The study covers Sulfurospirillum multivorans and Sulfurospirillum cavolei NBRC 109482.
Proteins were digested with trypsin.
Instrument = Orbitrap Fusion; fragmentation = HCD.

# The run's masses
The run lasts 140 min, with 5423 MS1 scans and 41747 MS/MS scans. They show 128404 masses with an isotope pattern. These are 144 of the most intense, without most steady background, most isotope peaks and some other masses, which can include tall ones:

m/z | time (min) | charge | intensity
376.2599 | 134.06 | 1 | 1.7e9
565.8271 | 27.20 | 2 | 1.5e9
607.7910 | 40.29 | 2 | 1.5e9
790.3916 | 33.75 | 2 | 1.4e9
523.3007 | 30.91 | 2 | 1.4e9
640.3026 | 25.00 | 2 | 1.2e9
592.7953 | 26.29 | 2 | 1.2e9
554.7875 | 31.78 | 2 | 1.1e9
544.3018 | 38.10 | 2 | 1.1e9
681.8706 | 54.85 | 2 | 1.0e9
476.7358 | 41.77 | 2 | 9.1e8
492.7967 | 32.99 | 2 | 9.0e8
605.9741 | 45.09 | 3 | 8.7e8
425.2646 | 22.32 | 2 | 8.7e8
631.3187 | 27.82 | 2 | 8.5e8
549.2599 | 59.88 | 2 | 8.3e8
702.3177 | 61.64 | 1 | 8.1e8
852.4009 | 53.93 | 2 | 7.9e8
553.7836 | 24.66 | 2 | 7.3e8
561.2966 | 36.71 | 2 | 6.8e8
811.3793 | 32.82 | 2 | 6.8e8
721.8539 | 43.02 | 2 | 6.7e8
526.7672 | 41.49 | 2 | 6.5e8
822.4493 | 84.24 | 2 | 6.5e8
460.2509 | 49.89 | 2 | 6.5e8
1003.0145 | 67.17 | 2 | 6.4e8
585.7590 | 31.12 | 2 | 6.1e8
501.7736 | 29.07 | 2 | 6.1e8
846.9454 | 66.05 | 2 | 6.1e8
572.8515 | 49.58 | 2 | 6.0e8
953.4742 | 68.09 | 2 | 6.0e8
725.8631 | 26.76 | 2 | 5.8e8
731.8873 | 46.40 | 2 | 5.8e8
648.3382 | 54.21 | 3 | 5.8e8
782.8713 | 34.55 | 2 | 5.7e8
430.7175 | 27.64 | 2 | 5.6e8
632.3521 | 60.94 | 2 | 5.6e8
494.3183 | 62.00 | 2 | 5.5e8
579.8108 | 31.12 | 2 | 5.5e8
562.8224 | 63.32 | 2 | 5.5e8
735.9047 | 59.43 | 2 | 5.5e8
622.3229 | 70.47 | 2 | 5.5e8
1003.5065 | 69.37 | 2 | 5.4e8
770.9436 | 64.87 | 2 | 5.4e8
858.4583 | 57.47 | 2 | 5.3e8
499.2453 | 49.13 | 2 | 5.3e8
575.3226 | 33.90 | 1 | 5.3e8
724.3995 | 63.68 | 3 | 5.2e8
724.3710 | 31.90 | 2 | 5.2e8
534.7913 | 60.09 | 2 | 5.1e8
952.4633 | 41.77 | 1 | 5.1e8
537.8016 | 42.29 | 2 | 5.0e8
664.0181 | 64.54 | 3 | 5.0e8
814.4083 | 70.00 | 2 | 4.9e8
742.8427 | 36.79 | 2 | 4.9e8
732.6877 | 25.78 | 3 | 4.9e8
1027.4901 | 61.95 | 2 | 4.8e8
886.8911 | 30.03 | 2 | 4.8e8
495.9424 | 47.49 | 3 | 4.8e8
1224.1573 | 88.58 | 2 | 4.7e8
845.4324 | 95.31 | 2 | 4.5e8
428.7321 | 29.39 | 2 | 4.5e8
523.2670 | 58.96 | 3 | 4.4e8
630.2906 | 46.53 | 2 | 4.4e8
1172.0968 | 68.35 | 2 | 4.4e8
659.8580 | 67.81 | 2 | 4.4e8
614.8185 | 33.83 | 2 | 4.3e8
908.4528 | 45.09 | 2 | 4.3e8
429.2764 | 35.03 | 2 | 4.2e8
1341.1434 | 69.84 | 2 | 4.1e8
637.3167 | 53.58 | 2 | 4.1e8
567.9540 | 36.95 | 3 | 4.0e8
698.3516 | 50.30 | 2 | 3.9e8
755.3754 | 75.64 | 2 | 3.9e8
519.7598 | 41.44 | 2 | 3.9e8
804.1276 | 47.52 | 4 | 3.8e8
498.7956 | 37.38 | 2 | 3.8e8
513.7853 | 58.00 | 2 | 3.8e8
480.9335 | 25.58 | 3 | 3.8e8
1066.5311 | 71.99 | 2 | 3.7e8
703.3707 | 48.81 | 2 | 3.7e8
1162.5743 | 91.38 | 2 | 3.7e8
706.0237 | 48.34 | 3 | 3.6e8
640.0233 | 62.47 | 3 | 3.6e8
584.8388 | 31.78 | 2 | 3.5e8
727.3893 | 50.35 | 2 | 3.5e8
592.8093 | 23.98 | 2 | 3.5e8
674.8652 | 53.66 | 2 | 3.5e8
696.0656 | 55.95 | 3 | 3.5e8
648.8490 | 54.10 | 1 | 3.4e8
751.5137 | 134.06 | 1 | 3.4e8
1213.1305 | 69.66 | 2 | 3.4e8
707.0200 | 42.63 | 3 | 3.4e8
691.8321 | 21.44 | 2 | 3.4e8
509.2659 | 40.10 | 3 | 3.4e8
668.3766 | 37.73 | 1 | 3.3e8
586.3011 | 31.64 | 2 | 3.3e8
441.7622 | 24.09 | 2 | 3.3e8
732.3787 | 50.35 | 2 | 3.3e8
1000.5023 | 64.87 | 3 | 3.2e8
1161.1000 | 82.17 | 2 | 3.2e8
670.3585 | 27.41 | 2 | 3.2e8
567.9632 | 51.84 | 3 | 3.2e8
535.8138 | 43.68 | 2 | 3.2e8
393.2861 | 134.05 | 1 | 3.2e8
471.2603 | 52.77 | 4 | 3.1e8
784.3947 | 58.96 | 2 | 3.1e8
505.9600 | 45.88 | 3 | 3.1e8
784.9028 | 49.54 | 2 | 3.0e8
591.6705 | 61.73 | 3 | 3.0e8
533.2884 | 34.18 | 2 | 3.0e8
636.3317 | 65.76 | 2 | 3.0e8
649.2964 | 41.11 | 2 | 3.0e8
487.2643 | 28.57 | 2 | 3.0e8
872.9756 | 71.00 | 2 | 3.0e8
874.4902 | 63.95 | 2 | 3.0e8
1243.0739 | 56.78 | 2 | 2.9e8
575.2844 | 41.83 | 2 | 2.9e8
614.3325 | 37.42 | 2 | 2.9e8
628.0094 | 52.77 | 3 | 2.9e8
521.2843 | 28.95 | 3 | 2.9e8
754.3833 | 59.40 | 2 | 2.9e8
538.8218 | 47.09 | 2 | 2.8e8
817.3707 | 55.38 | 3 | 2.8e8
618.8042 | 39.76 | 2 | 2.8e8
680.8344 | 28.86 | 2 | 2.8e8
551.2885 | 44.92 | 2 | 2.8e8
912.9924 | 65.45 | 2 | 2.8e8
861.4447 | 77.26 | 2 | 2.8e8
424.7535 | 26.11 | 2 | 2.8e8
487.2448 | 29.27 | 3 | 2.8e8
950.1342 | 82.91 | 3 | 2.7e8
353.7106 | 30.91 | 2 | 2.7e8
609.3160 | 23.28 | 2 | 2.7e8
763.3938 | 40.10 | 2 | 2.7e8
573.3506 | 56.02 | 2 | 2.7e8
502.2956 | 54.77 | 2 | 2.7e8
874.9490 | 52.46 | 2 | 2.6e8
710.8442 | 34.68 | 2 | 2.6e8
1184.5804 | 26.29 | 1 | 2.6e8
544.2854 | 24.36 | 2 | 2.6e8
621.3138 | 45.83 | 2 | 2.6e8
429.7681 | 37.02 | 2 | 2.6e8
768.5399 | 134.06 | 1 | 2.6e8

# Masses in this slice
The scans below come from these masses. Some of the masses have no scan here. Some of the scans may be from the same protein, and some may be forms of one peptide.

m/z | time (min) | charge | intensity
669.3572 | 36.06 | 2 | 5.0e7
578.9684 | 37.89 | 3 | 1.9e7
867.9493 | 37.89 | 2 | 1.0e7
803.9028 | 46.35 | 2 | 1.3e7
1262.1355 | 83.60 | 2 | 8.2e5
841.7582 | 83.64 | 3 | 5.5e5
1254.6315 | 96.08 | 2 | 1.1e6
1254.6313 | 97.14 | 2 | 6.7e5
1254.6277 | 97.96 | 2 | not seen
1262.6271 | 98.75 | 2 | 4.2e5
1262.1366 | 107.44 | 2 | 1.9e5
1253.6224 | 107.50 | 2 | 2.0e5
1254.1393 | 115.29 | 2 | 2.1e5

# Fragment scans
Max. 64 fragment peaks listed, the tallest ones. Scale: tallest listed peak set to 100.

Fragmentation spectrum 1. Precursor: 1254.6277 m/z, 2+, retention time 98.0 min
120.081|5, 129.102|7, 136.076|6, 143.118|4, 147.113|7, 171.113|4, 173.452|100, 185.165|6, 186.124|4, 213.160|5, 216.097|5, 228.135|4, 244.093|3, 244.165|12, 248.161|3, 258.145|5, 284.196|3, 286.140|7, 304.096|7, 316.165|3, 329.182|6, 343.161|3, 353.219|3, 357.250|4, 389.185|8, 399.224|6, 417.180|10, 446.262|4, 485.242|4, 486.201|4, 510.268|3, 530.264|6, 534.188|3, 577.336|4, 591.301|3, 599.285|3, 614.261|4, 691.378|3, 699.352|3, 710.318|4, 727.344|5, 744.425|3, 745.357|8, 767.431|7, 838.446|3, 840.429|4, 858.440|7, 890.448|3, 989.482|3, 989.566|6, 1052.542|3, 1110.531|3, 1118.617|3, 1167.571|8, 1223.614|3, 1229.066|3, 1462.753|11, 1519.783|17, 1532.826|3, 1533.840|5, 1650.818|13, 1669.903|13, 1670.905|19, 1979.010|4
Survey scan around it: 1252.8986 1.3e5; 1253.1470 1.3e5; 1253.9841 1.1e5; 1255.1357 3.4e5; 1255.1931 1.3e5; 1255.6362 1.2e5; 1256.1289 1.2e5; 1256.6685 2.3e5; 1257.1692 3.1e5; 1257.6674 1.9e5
Assignment: MN(deam)GLISQIMGPVVDVDFNGYLPK
Confidence: fairly high
Peak identities: 120.081 imm(F), 129.102 y1-H2O, 136.076 imm(Y), 147.113 y1, 244.165 y2, 284.196 int(GLI), 286.140 int(N(deam)GL), 304.096 b3, 329.182 int(ISQ), 353.219 int(GPVV), 357.250 y3, 389.185 a4, 399.224 int(N(deam)GLI), 417.180 b4, 530.264 b5, 577.336 y5, 599.285 b6-H2O, 691.378 y6, 727.344 b7-H2O, 745.357 b7, 838.446 y7, 840.429 b8-H2O, 858.440 b8, 989.482 b9, 1052.542 y9, 1167.571 y10, 1462.753 y13, 1519.783 y14, 1650.818 y15, 1979.010 y18

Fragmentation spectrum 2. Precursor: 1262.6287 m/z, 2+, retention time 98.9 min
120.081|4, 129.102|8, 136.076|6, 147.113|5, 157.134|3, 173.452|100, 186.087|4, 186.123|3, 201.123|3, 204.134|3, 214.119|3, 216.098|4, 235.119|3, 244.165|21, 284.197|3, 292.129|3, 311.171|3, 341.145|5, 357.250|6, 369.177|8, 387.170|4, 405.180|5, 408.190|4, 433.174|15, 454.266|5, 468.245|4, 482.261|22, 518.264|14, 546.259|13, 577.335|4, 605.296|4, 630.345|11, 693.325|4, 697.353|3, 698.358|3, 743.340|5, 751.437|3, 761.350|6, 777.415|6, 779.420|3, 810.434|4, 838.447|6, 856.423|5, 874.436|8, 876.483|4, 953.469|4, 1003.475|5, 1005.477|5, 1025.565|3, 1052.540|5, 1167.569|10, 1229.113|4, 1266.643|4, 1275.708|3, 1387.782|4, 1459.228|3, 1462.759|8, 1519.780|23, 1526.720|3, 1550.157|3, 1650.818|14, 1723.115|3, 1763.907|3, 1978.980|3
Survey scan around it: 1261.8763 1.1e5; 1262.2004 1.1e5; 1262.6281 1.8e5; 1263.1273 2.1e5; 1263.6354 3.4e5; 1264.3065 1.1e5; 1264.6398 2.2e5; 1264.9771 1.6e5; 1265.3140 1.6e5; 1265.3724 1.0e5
Against scan 1, this peptide measures about 16.00 Da heavier. Recurring here: that scan's y5, y7, y9, y10, y13, y14, y15 and y18. Shifted by that mass: scan 1's b4 to 433.174, b5 to 546.259, b7 to 761.350, b8 to 874.436, b9 to 1005.477.
Assignment: M(ox)N(deam)GLISQIMGPVVDVDFNGYLPK
Confidence: fairly high
Peak identities: 120.081 imm(F), 129.102 y1-H2O, 136.076 imm(Y), 147.113 y1, 244.165 y2, 284.197 int(GLI), 357.250 y3, 369.177 b4-CH4SO, 405.180 a4, 433.174 b4, 482.261 b5-CH4SO, 518.264 a5, 546.259 b5, 577.335 y5, 697.353 b7-CH4SO, 743.340 b7-H2O, 761.350 b7, 810.434 b8-CH4SO, 838.447 y7, 856.423 b8-H2O, 874.436 b8, 953.469 y8, 1005.477 b9, 1052.540 y9, 1167.569 y10, 1266.643 y11, 1462.759 y13, 1519.780 y14, 1650.818 y15, 1763.907 y16, 1978.980 y18

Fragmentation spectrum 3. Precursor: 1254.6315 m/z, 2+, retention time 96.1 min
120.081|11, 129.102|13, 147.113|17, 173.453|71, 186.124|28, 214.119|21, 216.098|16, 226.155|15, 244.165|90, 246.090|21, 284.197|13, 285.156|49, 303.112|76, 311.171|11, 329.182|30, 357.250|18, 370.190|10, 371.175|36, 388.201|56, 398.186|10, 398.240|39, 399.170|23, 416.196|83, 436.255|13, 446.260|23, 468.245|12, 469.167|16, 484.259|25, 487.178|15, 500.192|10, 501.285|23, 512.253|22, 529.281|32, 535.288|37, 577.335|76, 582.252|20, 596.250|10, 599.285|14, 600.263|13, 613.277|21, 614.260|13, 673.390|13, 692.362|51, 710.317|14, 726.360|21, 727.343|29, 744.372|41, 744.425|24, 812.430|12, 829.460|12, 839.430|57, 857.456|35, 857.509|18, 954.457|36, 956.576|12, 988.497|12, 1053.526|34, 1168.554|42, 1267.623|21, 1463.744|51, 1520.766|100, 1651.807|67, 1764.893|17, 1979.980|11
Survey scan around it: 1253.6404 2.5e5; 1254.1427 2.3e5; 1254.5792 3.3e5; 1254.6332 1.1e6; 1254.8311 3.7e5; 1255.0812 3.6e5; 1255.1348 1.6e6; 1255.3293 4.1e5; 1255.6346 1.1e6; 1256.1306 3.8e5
Same precursor as scan 1, but 2 min earlier. A modification may sit on another residue here, which would move the fragments between the two sites. Shared peaks include that scan's y1, y2, y3 and y5.
Assignment: MNGLISQIMGPVVDVDFN(deam)GYLPK
Confidence: high
Peak identities: 120.081 imm(F), 129.102 y1-H2O, 147.113 y1, 216.098 int(SQ), 226.155 y2-H2O, 244.165 y2, 246.090 b2, 284.197 int(GLI), 285.156 int(NGL), 303.112 b3, 311.171 int(ISQ-H2O), 329.182 int(ISQ), 357.250 y3, 388.201 a4, 398.186 b4-H2O, 398.240 int(NGLI), 399.170 b4-NH3, 416.196 b4, 501.285 a5, 512.253 b5-NH3, 529.281 b5, 577.335 y5, 599.285 b6-NH3, 692.362 y6, 726.360 b7-H2O, 727.343 b7-NH3, 744.372 b7, 829.460 a8, 839.430 y7, 857.456 b8, 954.457 y8, 988.497 b9, 1053.526 y9, 1168.554 y10, 1267.623 y11, 1463.744 y13, 1520.766 y14, 1651.807 y15, 1764.893 y16, 1979.980 y18

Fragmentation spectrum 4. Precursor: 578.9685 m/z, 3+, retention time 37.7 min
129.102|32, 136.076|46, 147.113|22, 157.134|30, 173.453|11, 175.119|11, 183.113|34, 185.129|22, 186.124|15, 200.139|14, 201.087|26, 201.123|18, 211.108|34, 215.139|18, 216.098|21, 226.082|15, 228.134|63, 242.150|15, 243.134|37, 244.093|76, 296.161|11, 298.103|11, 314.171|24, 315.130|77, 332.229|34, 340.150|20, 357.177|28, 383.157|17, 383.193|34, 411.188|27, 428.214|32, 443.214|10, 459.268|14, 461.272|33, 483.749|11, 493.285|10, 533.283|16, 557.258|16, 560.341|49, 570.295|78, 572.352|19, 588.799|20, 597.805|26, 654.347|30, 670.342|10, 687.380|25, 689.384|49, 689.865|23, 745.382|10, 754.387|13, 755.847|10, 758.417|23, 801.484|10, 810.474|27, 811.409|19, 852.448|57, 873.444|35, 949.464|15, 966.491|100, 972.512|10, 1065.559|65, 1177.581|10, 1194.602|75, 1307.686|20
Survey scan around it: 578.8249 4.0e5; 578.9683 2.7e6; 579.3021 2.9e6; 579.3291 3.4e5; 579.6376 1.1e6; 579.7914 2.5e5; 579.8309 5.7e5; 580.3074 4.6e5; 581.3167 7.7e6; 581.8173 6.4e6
Assignment: INEAIEVNYEVEGKK
Confidence: high
Peak identities: 129.102 y1-H2O, 136.076 imm(Y), 147.113 y1, 157.134 int(AI-CO), 185.129 int(AI), 186.124 int(GK), 200.139 a2, 201.087 int(EA), 211.108 b2-NH3, 215.139 int(IE-CO), 216.098 int(NE-CO), 226.082 int(NE-H2O), 228.134 b2, 243.134 int(IE), 244.093 int(NE), 296.161 int(EAI-H2O), 314.171 int(EAI), 315.130 int(NEA), 332.229 y3, 340.150 b3-NH3, 357.177 b3, 411.188 b4-NH3, 428.214 b4, 443.214 int(EAIE), 461.272 y4, 483.749 y8++, 533.283 y9++, 560.341 y5, 588.799 y10-H2O++, 597.805 y10++, 654.347 y11++, 670.342 b6, 689.384 y6, 689.865 y12++, 745.382 y13-H2O++, 754.387 y13++, 811.409 y14++, 852.448 y7, 949.464 y8-NH3, 966.491 y8, 1065.559 y9, 1177.581 y10-NH3, 1194.602 y10, 1307.686 y11

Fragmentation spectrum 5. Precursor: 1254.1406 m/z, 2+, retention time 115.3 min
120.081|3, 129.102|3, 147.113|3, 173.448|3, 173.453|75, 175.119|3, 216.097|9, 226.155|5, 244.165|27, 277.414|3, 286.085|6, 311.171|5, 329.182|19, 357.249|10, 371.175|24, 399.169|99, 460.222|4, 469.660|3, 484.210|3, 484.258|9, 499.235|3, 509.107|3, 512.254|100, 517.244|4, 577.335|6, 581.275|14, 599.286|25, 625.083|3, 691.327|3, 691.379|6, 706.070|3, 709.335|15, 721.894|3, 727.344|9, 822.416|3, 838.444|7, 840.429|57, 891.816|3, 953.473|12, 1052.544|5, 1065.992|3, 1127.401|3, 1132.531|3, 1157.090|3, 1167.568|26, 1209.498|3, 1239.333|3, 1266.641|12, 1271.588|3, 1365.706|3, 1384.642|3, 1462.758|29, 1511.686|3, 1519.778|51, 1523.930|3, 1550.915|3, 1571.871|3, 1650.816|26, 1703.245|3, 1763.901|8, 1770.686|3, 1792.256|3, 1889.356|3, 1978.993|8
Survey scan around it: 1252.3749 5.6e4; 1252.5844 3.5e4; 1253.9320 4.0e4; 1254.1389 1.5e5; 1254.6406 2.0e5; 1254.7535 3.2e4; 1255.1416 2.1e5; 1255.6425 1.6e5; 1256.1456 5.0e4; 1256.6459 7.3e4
Compared with scan 1, this peptide measures about 0.97 Da lighter. Recurring here: scan 1's y6, y7, y9, y10, y13, y14, y15 and y18.
Assignment: MNGLISQIMGPVVDVDFNGYLPK
Confidence: fairly high
Peak identities: 120.081 imm(F), 129.102 y1-H2O, 147.113 y1, 216.097 int(SQ), 226.155 y2-H2O, 244.165 y2, 286.085 b3-NH3, 311.171 int(ISQ-H2O), 329.182 int(ISQ), 357.249 y3, 399.169 b4-NH3, 460.222 int(SQIM), 512.254 b5-NH3, 577.335 y5, 599.286 b6-NH3, 691.379 y6, 727.344 b7-NH3, 838.444 y7, 840.429 b8-NH3, 953.473 y8, 1052.544 y9, 1167.568 y10, 1266.641 y11, 1365.706 y12, 1462.758 y13, 1519.778 y14, 1650.816 y15, 1763.901 y16, 1978.993 y18

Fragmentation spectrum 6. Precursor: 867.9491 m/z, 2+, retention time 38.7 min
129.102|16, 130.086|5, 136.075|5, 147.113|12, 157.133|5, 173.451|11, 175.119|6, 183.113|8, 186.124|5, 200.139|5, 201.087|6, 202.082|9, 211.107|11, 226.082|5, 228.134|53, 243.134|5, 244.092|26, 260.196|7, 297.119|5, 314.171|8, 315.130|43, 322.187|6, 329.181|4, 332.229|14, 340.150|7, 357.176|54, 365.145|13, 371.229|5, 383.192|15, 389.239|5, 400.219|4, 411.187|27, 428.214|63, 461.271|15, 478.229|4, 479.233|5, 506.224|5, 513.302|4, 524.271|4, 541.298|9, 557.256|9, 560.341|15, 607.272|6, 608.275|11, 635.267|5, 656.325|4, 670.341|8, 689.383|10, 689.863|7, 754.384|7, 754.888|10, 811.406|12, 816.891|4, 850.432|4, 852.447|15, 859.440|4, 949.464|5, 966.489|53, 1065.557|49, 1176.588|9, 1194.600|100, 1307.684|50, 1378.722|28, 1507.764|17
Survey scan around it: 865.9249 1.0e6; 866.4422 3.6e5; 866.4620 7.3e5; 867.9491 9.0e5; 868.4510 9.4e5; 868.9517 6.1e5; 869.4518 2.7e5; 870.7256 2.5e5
The same neutral mass as scan 4, at another charge. Recurring here: that scan's y7, y8, y9, y10, y11, y12++, y13++ and y14++.
Assignment: INEAIEVNYEVEGKK
Confidence: high
Peak identities: 129.102 y1-H2O, 130.086 y1-NH3, 136.075 imm(Y), 147.113 y1, 186.124 int(GK), 200.139 a2, 201.087 int(EA), 211.107 b2-NH3, 226.082 int(NE-H2O), 228.134 b2, 243.134 int(IE), 244.092 int(NE), 297.119 int(NEA-H2O), 314.171 int(EAI), 315.130 int(NEA), 329.181 a3, 332.229 y3, 340.150 b3-NH3, 357.176 b3, 400.219 a4, 411.187 b4-NH3, 428.214 b4, 461.271 y4, 506.224 int(EVNY), 513.302 a5, 524.271 b5-NH3, 541.298 b5, 560.341 y5, 670.341 b6, 689.383 y6, 689.863 y12++, 754.384 y13++, 754.888 y13++ 13C, 811.406 y14++, 852.447 y7, 859.440 p-NH3++, 949.464 y8-NH3, 966.489 y8, 1065.557 y9, 1176.588 y10-H2O, 1194.600 y10, 1307.684 y11, 1378.722 y12, 1507.764 y13

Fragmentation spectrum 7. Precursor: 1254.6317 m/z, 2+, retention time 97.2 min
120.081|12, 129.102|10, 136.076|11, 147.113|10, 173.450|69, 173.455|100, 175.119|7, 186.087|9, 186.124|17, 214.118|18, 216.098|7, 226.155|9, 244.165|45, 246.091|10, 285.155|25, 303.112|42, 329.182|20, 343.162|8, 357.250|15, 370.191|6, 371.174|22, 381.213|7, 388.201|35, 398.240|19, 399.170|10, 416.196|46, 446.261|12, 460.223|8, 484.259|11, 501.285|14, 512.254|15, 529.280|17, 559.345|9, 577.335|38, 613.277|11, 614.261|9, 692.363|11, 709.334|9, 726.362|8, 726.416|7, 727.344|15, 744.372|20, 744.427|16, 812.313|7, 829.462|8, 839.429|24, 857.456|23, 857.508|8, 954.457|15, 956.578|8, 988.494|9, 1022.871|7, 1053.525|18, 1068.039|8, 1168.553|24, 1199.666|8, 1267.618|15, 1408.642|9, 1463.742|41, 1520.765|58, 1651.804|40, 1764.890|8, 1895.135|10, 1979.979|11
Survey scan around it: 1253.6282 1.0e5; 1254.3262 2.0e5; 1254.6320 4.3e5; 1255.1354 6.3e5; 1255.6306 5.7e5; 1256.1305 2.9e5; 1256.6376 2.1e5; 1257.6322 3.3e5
Same precursor as scan 3. Recurring here: scan 3's y9, y10, y11, y13, y14, y15, y16 and y18.
Assignment: MNGLISQIMGPVVDVDFN(deam)GYLPK
Confidence: high
Peak identities: 120.081 imm(F), 129.102 y1-H2O, 136.076 imm(Y), 147.113 y1, 216.098 int(SQ), 226.155 y2-H2O, 244.165 y2, 246.091 b2, 285.155 int(NGL), 303.112 b3, 329.182 int(ISQ), 357.250 y3, 388.201 a4, 398.240 int(NGLI), 399.170 b4-NH3, 416.196 b4, 460.223 int(SQIM), 501.285 a5, 512.254 b5-NH3, 529.280 b5, 577.335 y5, 692.363 y6, 726.362 b7-H2O, 727.344 b7-NH3, 744.372 b7, 829.462 a8, 839.429 y7, 857.456 b8, 954.457 y8, 988.494 b9, 1053.525 y9, 1168.553 y10, 1267.618 y11, 1463.742 y13, 1520.765 y14, 1651.804 y15, 1764.890 y16, 1979.979 y18

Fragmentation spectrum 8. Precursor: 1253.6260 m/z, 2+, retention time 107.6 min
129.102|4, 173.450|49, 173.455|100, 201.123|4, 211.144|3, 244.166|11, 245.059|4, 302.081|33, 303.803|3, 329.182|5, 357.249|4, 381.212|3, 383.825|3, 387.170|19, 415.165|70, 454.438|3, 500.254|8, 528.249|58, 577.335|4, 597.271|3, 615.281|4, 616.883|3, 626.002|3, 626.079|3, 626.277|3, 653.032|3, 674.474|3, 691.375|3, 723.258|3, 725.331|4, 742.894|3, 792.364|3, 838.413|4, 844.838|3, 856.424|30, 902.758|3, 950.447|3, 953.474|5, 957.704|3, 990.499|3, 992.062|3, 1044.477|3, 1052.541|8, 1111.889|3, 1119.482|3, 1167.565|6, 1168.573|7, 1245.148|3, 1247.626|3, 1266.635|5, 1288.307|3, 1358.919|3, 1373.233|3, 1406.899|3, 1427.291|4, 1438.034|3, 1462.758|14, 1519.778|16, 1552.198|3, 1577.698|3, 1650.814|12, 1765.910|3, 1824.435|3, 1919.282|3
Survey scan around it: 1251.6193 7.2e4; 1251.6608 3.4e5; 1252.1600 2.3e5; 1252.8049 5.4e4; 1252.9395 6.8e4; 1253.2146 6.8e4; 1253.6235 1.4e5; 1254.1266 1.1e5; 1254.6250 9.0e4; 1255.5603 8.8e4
Compared with scan 5, the neutral mass is about 1.03 Da lighter. Recurring here: scan 5's y6, y8, y9, y10, y11, y13, y14 and y15.
Assignment: M(ox)N(-nh3)GLISQIMGPVVDVDFNGYLPK
Confidence: medium
Peak identities: 129.102 y1-H2O, 201.123 int(IS), 211.144 int(LP), 244.166 y2, 245.059 b2, 302.081 b3, 329.182 int(ISQ), 357.249 y3, 381.212 int(N(-nh3)GLI), 387.170 a4, 415.165 b4, 500.254 a5, 528.249 b5, 577.335 y5, 597.271 b6-H2O, 615.281 b6, 691.375 y6, 725.331 b7-H2O, 838.413 b8-H2O, 856.424 b8, 953.474 y8, 1044.477 b10, 1052.541 y9, 1167.565 y10, 1168.573 y10 13C, 1266.635 y11, 1462.758 y13, 1519.778 y14, 1650.814 y15

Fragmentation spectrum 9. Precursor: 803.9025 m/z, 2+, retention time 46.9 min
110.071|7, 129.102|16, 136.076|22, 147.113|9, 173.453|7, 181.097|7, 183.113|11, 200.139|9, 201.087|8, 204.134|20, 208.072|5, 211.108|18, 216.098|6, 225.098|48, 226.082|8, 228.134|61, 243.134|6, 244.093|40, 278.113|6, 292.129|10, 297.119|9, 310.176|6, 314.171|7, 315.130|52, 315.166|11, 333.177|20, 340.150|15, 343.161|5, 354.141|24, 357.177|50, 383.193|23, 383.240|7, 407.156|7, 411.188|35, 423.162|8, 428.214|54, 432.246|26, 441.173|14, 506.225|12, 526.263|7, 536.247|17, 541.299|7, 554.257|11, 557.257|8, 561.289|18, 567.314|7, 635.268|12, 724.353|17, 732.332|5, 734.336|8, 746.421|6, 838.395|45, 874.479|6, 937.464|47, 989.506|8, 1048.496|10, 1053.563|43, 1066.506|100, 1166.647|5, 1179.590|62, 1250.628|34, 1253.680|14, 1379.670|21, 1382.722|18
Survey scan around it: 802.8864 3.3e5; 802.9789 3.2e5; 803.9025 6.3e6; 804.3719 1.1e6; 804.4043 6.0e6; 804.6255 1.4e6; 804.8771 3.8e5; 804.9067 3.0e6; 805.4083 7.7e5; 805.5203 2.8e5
Against scan 6, this peptide measures about 128.09 Da lighter. Shared peaks include that scan's b2, b3, b4, b5 and y1. Moved by the same mass: scan 6's y3 to 204.134 (y2 here), y4 to 333.177 (y3 here), y5 to 432.246 (y4 here), y6 to 561.289 (y5 here), y7 to 724.353 (y6 here).
Assignment: INEAIEVNYEVEGK
Confidence: high
Peak identities: 129.102 y1-H2O, 136.076 imm(Y), 147.113 y1, 200.139 a2, 201.087 int(EA), 204.134 y2, 211.108 b2-NH3, 216.098 int(NE-CO), 226.082 int(NE-H2O), 228.134 b2, 243.134 int(IE), 244.093 int(NE), 278.113 int(NY), 297.119 int(NEA-H2O), 314.171 int(EAI), 315.130 int(NEA), 315.166 y3-H2O, 333.177 y3, 340.150 b3-NH3, 343.161 int(EVN), 357.177 b3, 407.156 int(NYE), 411.188 b4-NH3, 428.214 b4, 432.246 y4, 506.225 int(EVNY), 541.299 b5, 561.289 y5, 724.353 y6, 838.395 y7, 937.464 y8, 1048.496 y9-H2O, 1066.506 y9, 1179.590 y10, 1250.628 y11, 1379.670 y12
Probable second peptide in the scan: YQNQTDGDGNTGEFVKDQVQDGAYTVHVK/4 at m/z 804.12, with 292.129 b2, 383.240 y3, 746.421 y6, 874.479 y8, 989.506 y9

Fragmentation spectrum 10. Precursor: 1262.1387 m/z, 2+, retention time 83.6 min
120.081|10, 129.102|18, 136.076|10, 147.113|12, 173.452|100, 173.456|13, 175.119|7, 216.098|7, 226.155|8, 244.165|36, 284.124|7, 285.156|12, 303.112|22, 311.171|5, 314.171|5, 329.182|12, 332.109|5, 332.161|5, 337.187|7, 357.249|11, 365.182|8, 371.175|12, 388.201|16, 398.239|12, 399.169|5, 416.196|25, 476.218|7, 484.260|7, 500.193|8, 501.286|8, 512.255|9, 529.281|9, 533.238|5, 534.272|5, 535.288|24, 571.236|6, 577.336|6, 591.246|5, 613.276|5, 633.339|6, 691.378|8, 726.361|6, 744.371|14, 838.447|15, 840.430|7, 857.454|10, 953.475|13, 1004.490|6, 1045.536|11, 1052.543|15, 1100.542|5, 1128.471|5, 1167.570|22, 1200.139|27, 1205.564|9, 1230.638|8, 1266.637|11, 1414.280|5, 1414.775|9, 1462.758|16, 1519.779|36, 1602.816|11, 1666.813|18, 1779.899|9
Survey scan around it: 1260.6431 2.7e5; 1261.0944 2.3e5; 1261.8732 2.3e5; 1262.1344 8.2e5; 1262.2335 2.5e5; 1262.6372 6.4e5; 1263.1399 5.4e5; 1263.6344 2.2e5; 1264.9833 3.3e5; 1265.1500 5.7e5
Relative to scan 2, the neutral mass is about 0.98 Da lighter. Shared peaks include that scan's y5, y7, y8, y9, y10, y11, y13 and y14. Moved by the same mass: that scan's b9 to 1004.490.
Assignment: MNGLISQIM(ox)GPVVDVDFNGYLPK
Confidence: high
Peak identities: 120.081 imm(F), 129.102 y1-H2O, 136.076 imm(Y), 147.113 y1, 216.098 int(SQ), 226.155 y2-H2O, 244.165 y2, 285.156 int(NGL), 303.112 b3, 311.171 int(ISQ-H2O), 314.171 int(VVD), 329.182 int(ISQ), 357.249 y3, 388.201 a4, 398.239 int(NGLI), 399.169 b4-NH3, 416.196 b4, 476.218 int(SQIM(ox)), 501.286 a5, 512.255 b5-NH3, 529.281 b5, 577.336 y5, 691.378 y6, 726.361 b7-H2O, 744.371 b7, 838.447 y7, 840.430 b8-NH3, 857.454 b8, 953.475 y8, 1004.490 b9, 1045.536 y19-H2O++, 1052.543 y9, 1167.570 y10, 1266.637 y11, 1462.758 y13, 1519.779 y14, 1602.816 y15-CH4SO, 1666.813 y15, 1779.899 y16

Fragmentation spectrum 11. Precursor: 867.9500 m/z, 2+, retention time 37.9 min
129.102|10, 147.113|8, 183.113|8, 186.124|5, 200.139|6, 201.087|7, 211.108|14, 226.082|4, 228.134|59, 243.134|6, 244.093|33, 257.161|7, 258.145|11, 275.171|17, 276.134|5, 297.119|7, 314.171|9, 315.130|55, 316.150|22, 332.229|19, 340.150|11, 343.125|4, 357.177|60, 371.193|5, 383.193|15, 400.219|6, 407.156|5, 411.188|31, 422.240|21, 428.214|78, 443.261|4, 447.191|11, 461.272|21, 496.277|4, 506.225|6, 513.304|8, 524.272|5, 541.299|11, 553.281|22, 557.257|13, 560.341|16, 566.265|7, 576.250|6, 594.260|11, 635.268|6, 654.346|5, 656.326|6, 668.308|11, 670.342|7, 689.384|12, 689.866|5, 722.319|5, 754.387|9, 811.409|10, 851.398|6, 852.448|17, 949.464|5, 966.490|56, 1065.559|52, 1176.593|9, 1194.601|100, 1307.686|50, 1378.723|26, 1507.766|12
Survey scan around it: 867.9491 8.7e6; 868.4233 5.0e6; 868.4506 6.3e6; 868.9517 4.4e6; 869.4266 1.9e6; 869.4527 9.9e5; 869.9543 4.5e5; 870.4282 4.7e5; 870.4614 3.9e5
The same neutral mass as scan 4, in a different charge state and at about the same time. Shared peaks include that scan's y8, y9, y10, y11, y11++, y12++, y13++ and y14++.
Assignment: INEAIEVNYEVEGKK
Confidence: high
Peak identities: 129.102 y1-H2O, 147.113 y1, 186.124 int(GK), 200.139 a2, 201.087 int(EA), 211.108 b2-NH3, 226.082 int(NE-H2O), 228.134 b2, 243.134 int(IE), 244.093 int(NE), 297.119 int(NEA-H2O), 314.171 int(EAI), 315.130 int(NEA), 332.229 y3, 340.150 b3-NH3, 357.177 b3, 400.219 a4, 407.156 int(NYE), 411.188 b4-NH3, 428.214 b4, 443.261 y4-H2O, 461.272 y4, 506.225 int(EVNY), 513.304 a5, 524.272 b5-NH3, 541.299 b5, 560.341 y5, 654.346 y11++, 670.342 b6, 689.384 y6, 689.866 y12++, 754.387 y13++, 811.409 y14++, 852.448 y7, 949.464 y8-NH3, 966.490 y8, 1065.559 y9, 1176.593 y10-H2O, 1194.601 y10, 1307.686 y11, 1378.723 y12, 1507.766 y13

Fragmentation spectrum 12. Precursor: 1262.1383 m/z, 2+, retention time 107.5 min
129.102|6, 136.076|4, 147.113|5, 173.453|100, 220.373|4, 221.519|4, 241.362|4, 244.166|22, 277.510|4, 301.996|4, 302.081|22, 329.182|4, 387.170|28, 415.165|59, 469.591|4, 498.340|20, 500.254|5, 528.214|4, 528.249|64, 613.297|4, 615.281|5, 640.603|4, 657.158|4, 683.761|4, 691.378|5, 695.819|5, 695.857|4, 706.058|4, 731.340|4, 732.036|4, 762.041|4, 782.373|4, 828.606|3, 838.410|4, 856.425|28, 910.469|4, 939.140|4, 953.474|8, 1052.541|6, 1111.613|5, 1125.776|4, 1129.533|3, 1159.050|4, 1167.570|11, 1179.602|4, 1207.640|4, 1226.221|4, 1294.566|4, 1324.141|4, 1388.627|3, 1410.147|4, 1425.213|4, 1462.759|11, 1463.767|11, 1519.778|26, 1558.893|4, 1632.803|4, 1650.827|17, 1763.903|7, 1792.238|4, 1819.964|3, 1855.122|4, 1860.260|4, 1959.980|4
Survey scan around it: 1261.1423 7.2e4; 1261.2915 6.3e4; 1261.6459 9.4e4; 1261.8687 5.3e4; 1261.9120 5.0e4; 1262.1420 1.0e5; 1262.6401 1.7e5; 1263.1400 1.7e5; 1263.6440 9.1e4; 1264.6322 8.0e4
Same precursor as scan 10, but 24 min later. A modification may sit on another residue here, which would move the fragments between the two sites. Recurring here: that scan's y1, y2, y6, y8, y9, y10, y13 and y14.
Assignment: M(ox)NGLISQIMGPVVDVDFNGYLPK
Confidence: fairly high
Peak identities: 129.102 y1-H2O, 136.076 imm(Y), 147.113 y1, 244.166 y2, 302.081 b3-NH3, 329.182 int(ISQ), 415.165 b4-NH3, 528.249 b5-NH3, 615.281 b6-NH3, 691.378 y6, 856.425 b8-NH3, 953.474 y8, 1052.541 y9, 1167.570 y10, 1462.759 y13, 1463.767 y13 13C, 1519.778 y14, 1632.803 y15-H2O, 1650.827 y15, 1763.903 y16

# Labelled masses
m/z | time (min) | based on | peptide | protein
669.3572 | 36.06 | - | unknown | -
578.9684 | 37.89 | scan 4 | INEAIEVNYEVEGKK | atpD
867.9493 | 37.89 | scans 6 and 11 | INEAIEVNYEVEGKK | atpD
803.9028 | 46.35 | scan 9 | INEAIEVNYEVEGK | atpD
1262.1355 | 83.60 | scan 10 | MNGLISQIM(ox)GPVVDVDFNGYLPK | atpD
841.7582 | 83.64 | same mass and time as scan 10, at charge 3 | MNGLISQIM(ox)GPVVDVDFNGYLPK | atpD
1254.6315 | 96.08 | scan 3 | MNGLISQIMGPVVDVDFN(deam)GYLPK | atpD
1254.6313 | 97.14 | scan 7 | MNGLISQIMGPVVDVDFN(deam)GYLPK | atpD
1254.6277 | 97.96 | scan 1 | MN(deam)GLISQIMGPVVDVDFNGYLPK | atpD
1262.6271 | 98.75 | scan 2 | M(ox)N(deam)GLISQIMGPVVDVDFNGYLPK | atpD
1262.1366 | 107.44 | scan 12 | M(ox)NGLISQIMGPVVDVDFNGYLPK | atpD
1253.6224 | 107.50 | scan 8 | M(ox)N(-nh3)GLISQIMGPVVDVDFNGYLPK (uncertain) | atpD, if the peptide is right
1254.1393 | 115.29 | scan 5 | MNGLISQIMGPVVDVDFNGYLPK | atpD

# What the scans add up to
- Scans 1, 2, 3, 4, 5, 6, 7, 9, 10, 11 and 12: 3 peptides of ATP synthase subunit beta (atpD, A0AA86AK08). These scans cover residues 1-38 of its 465 residues. Scan 8 may belong here too.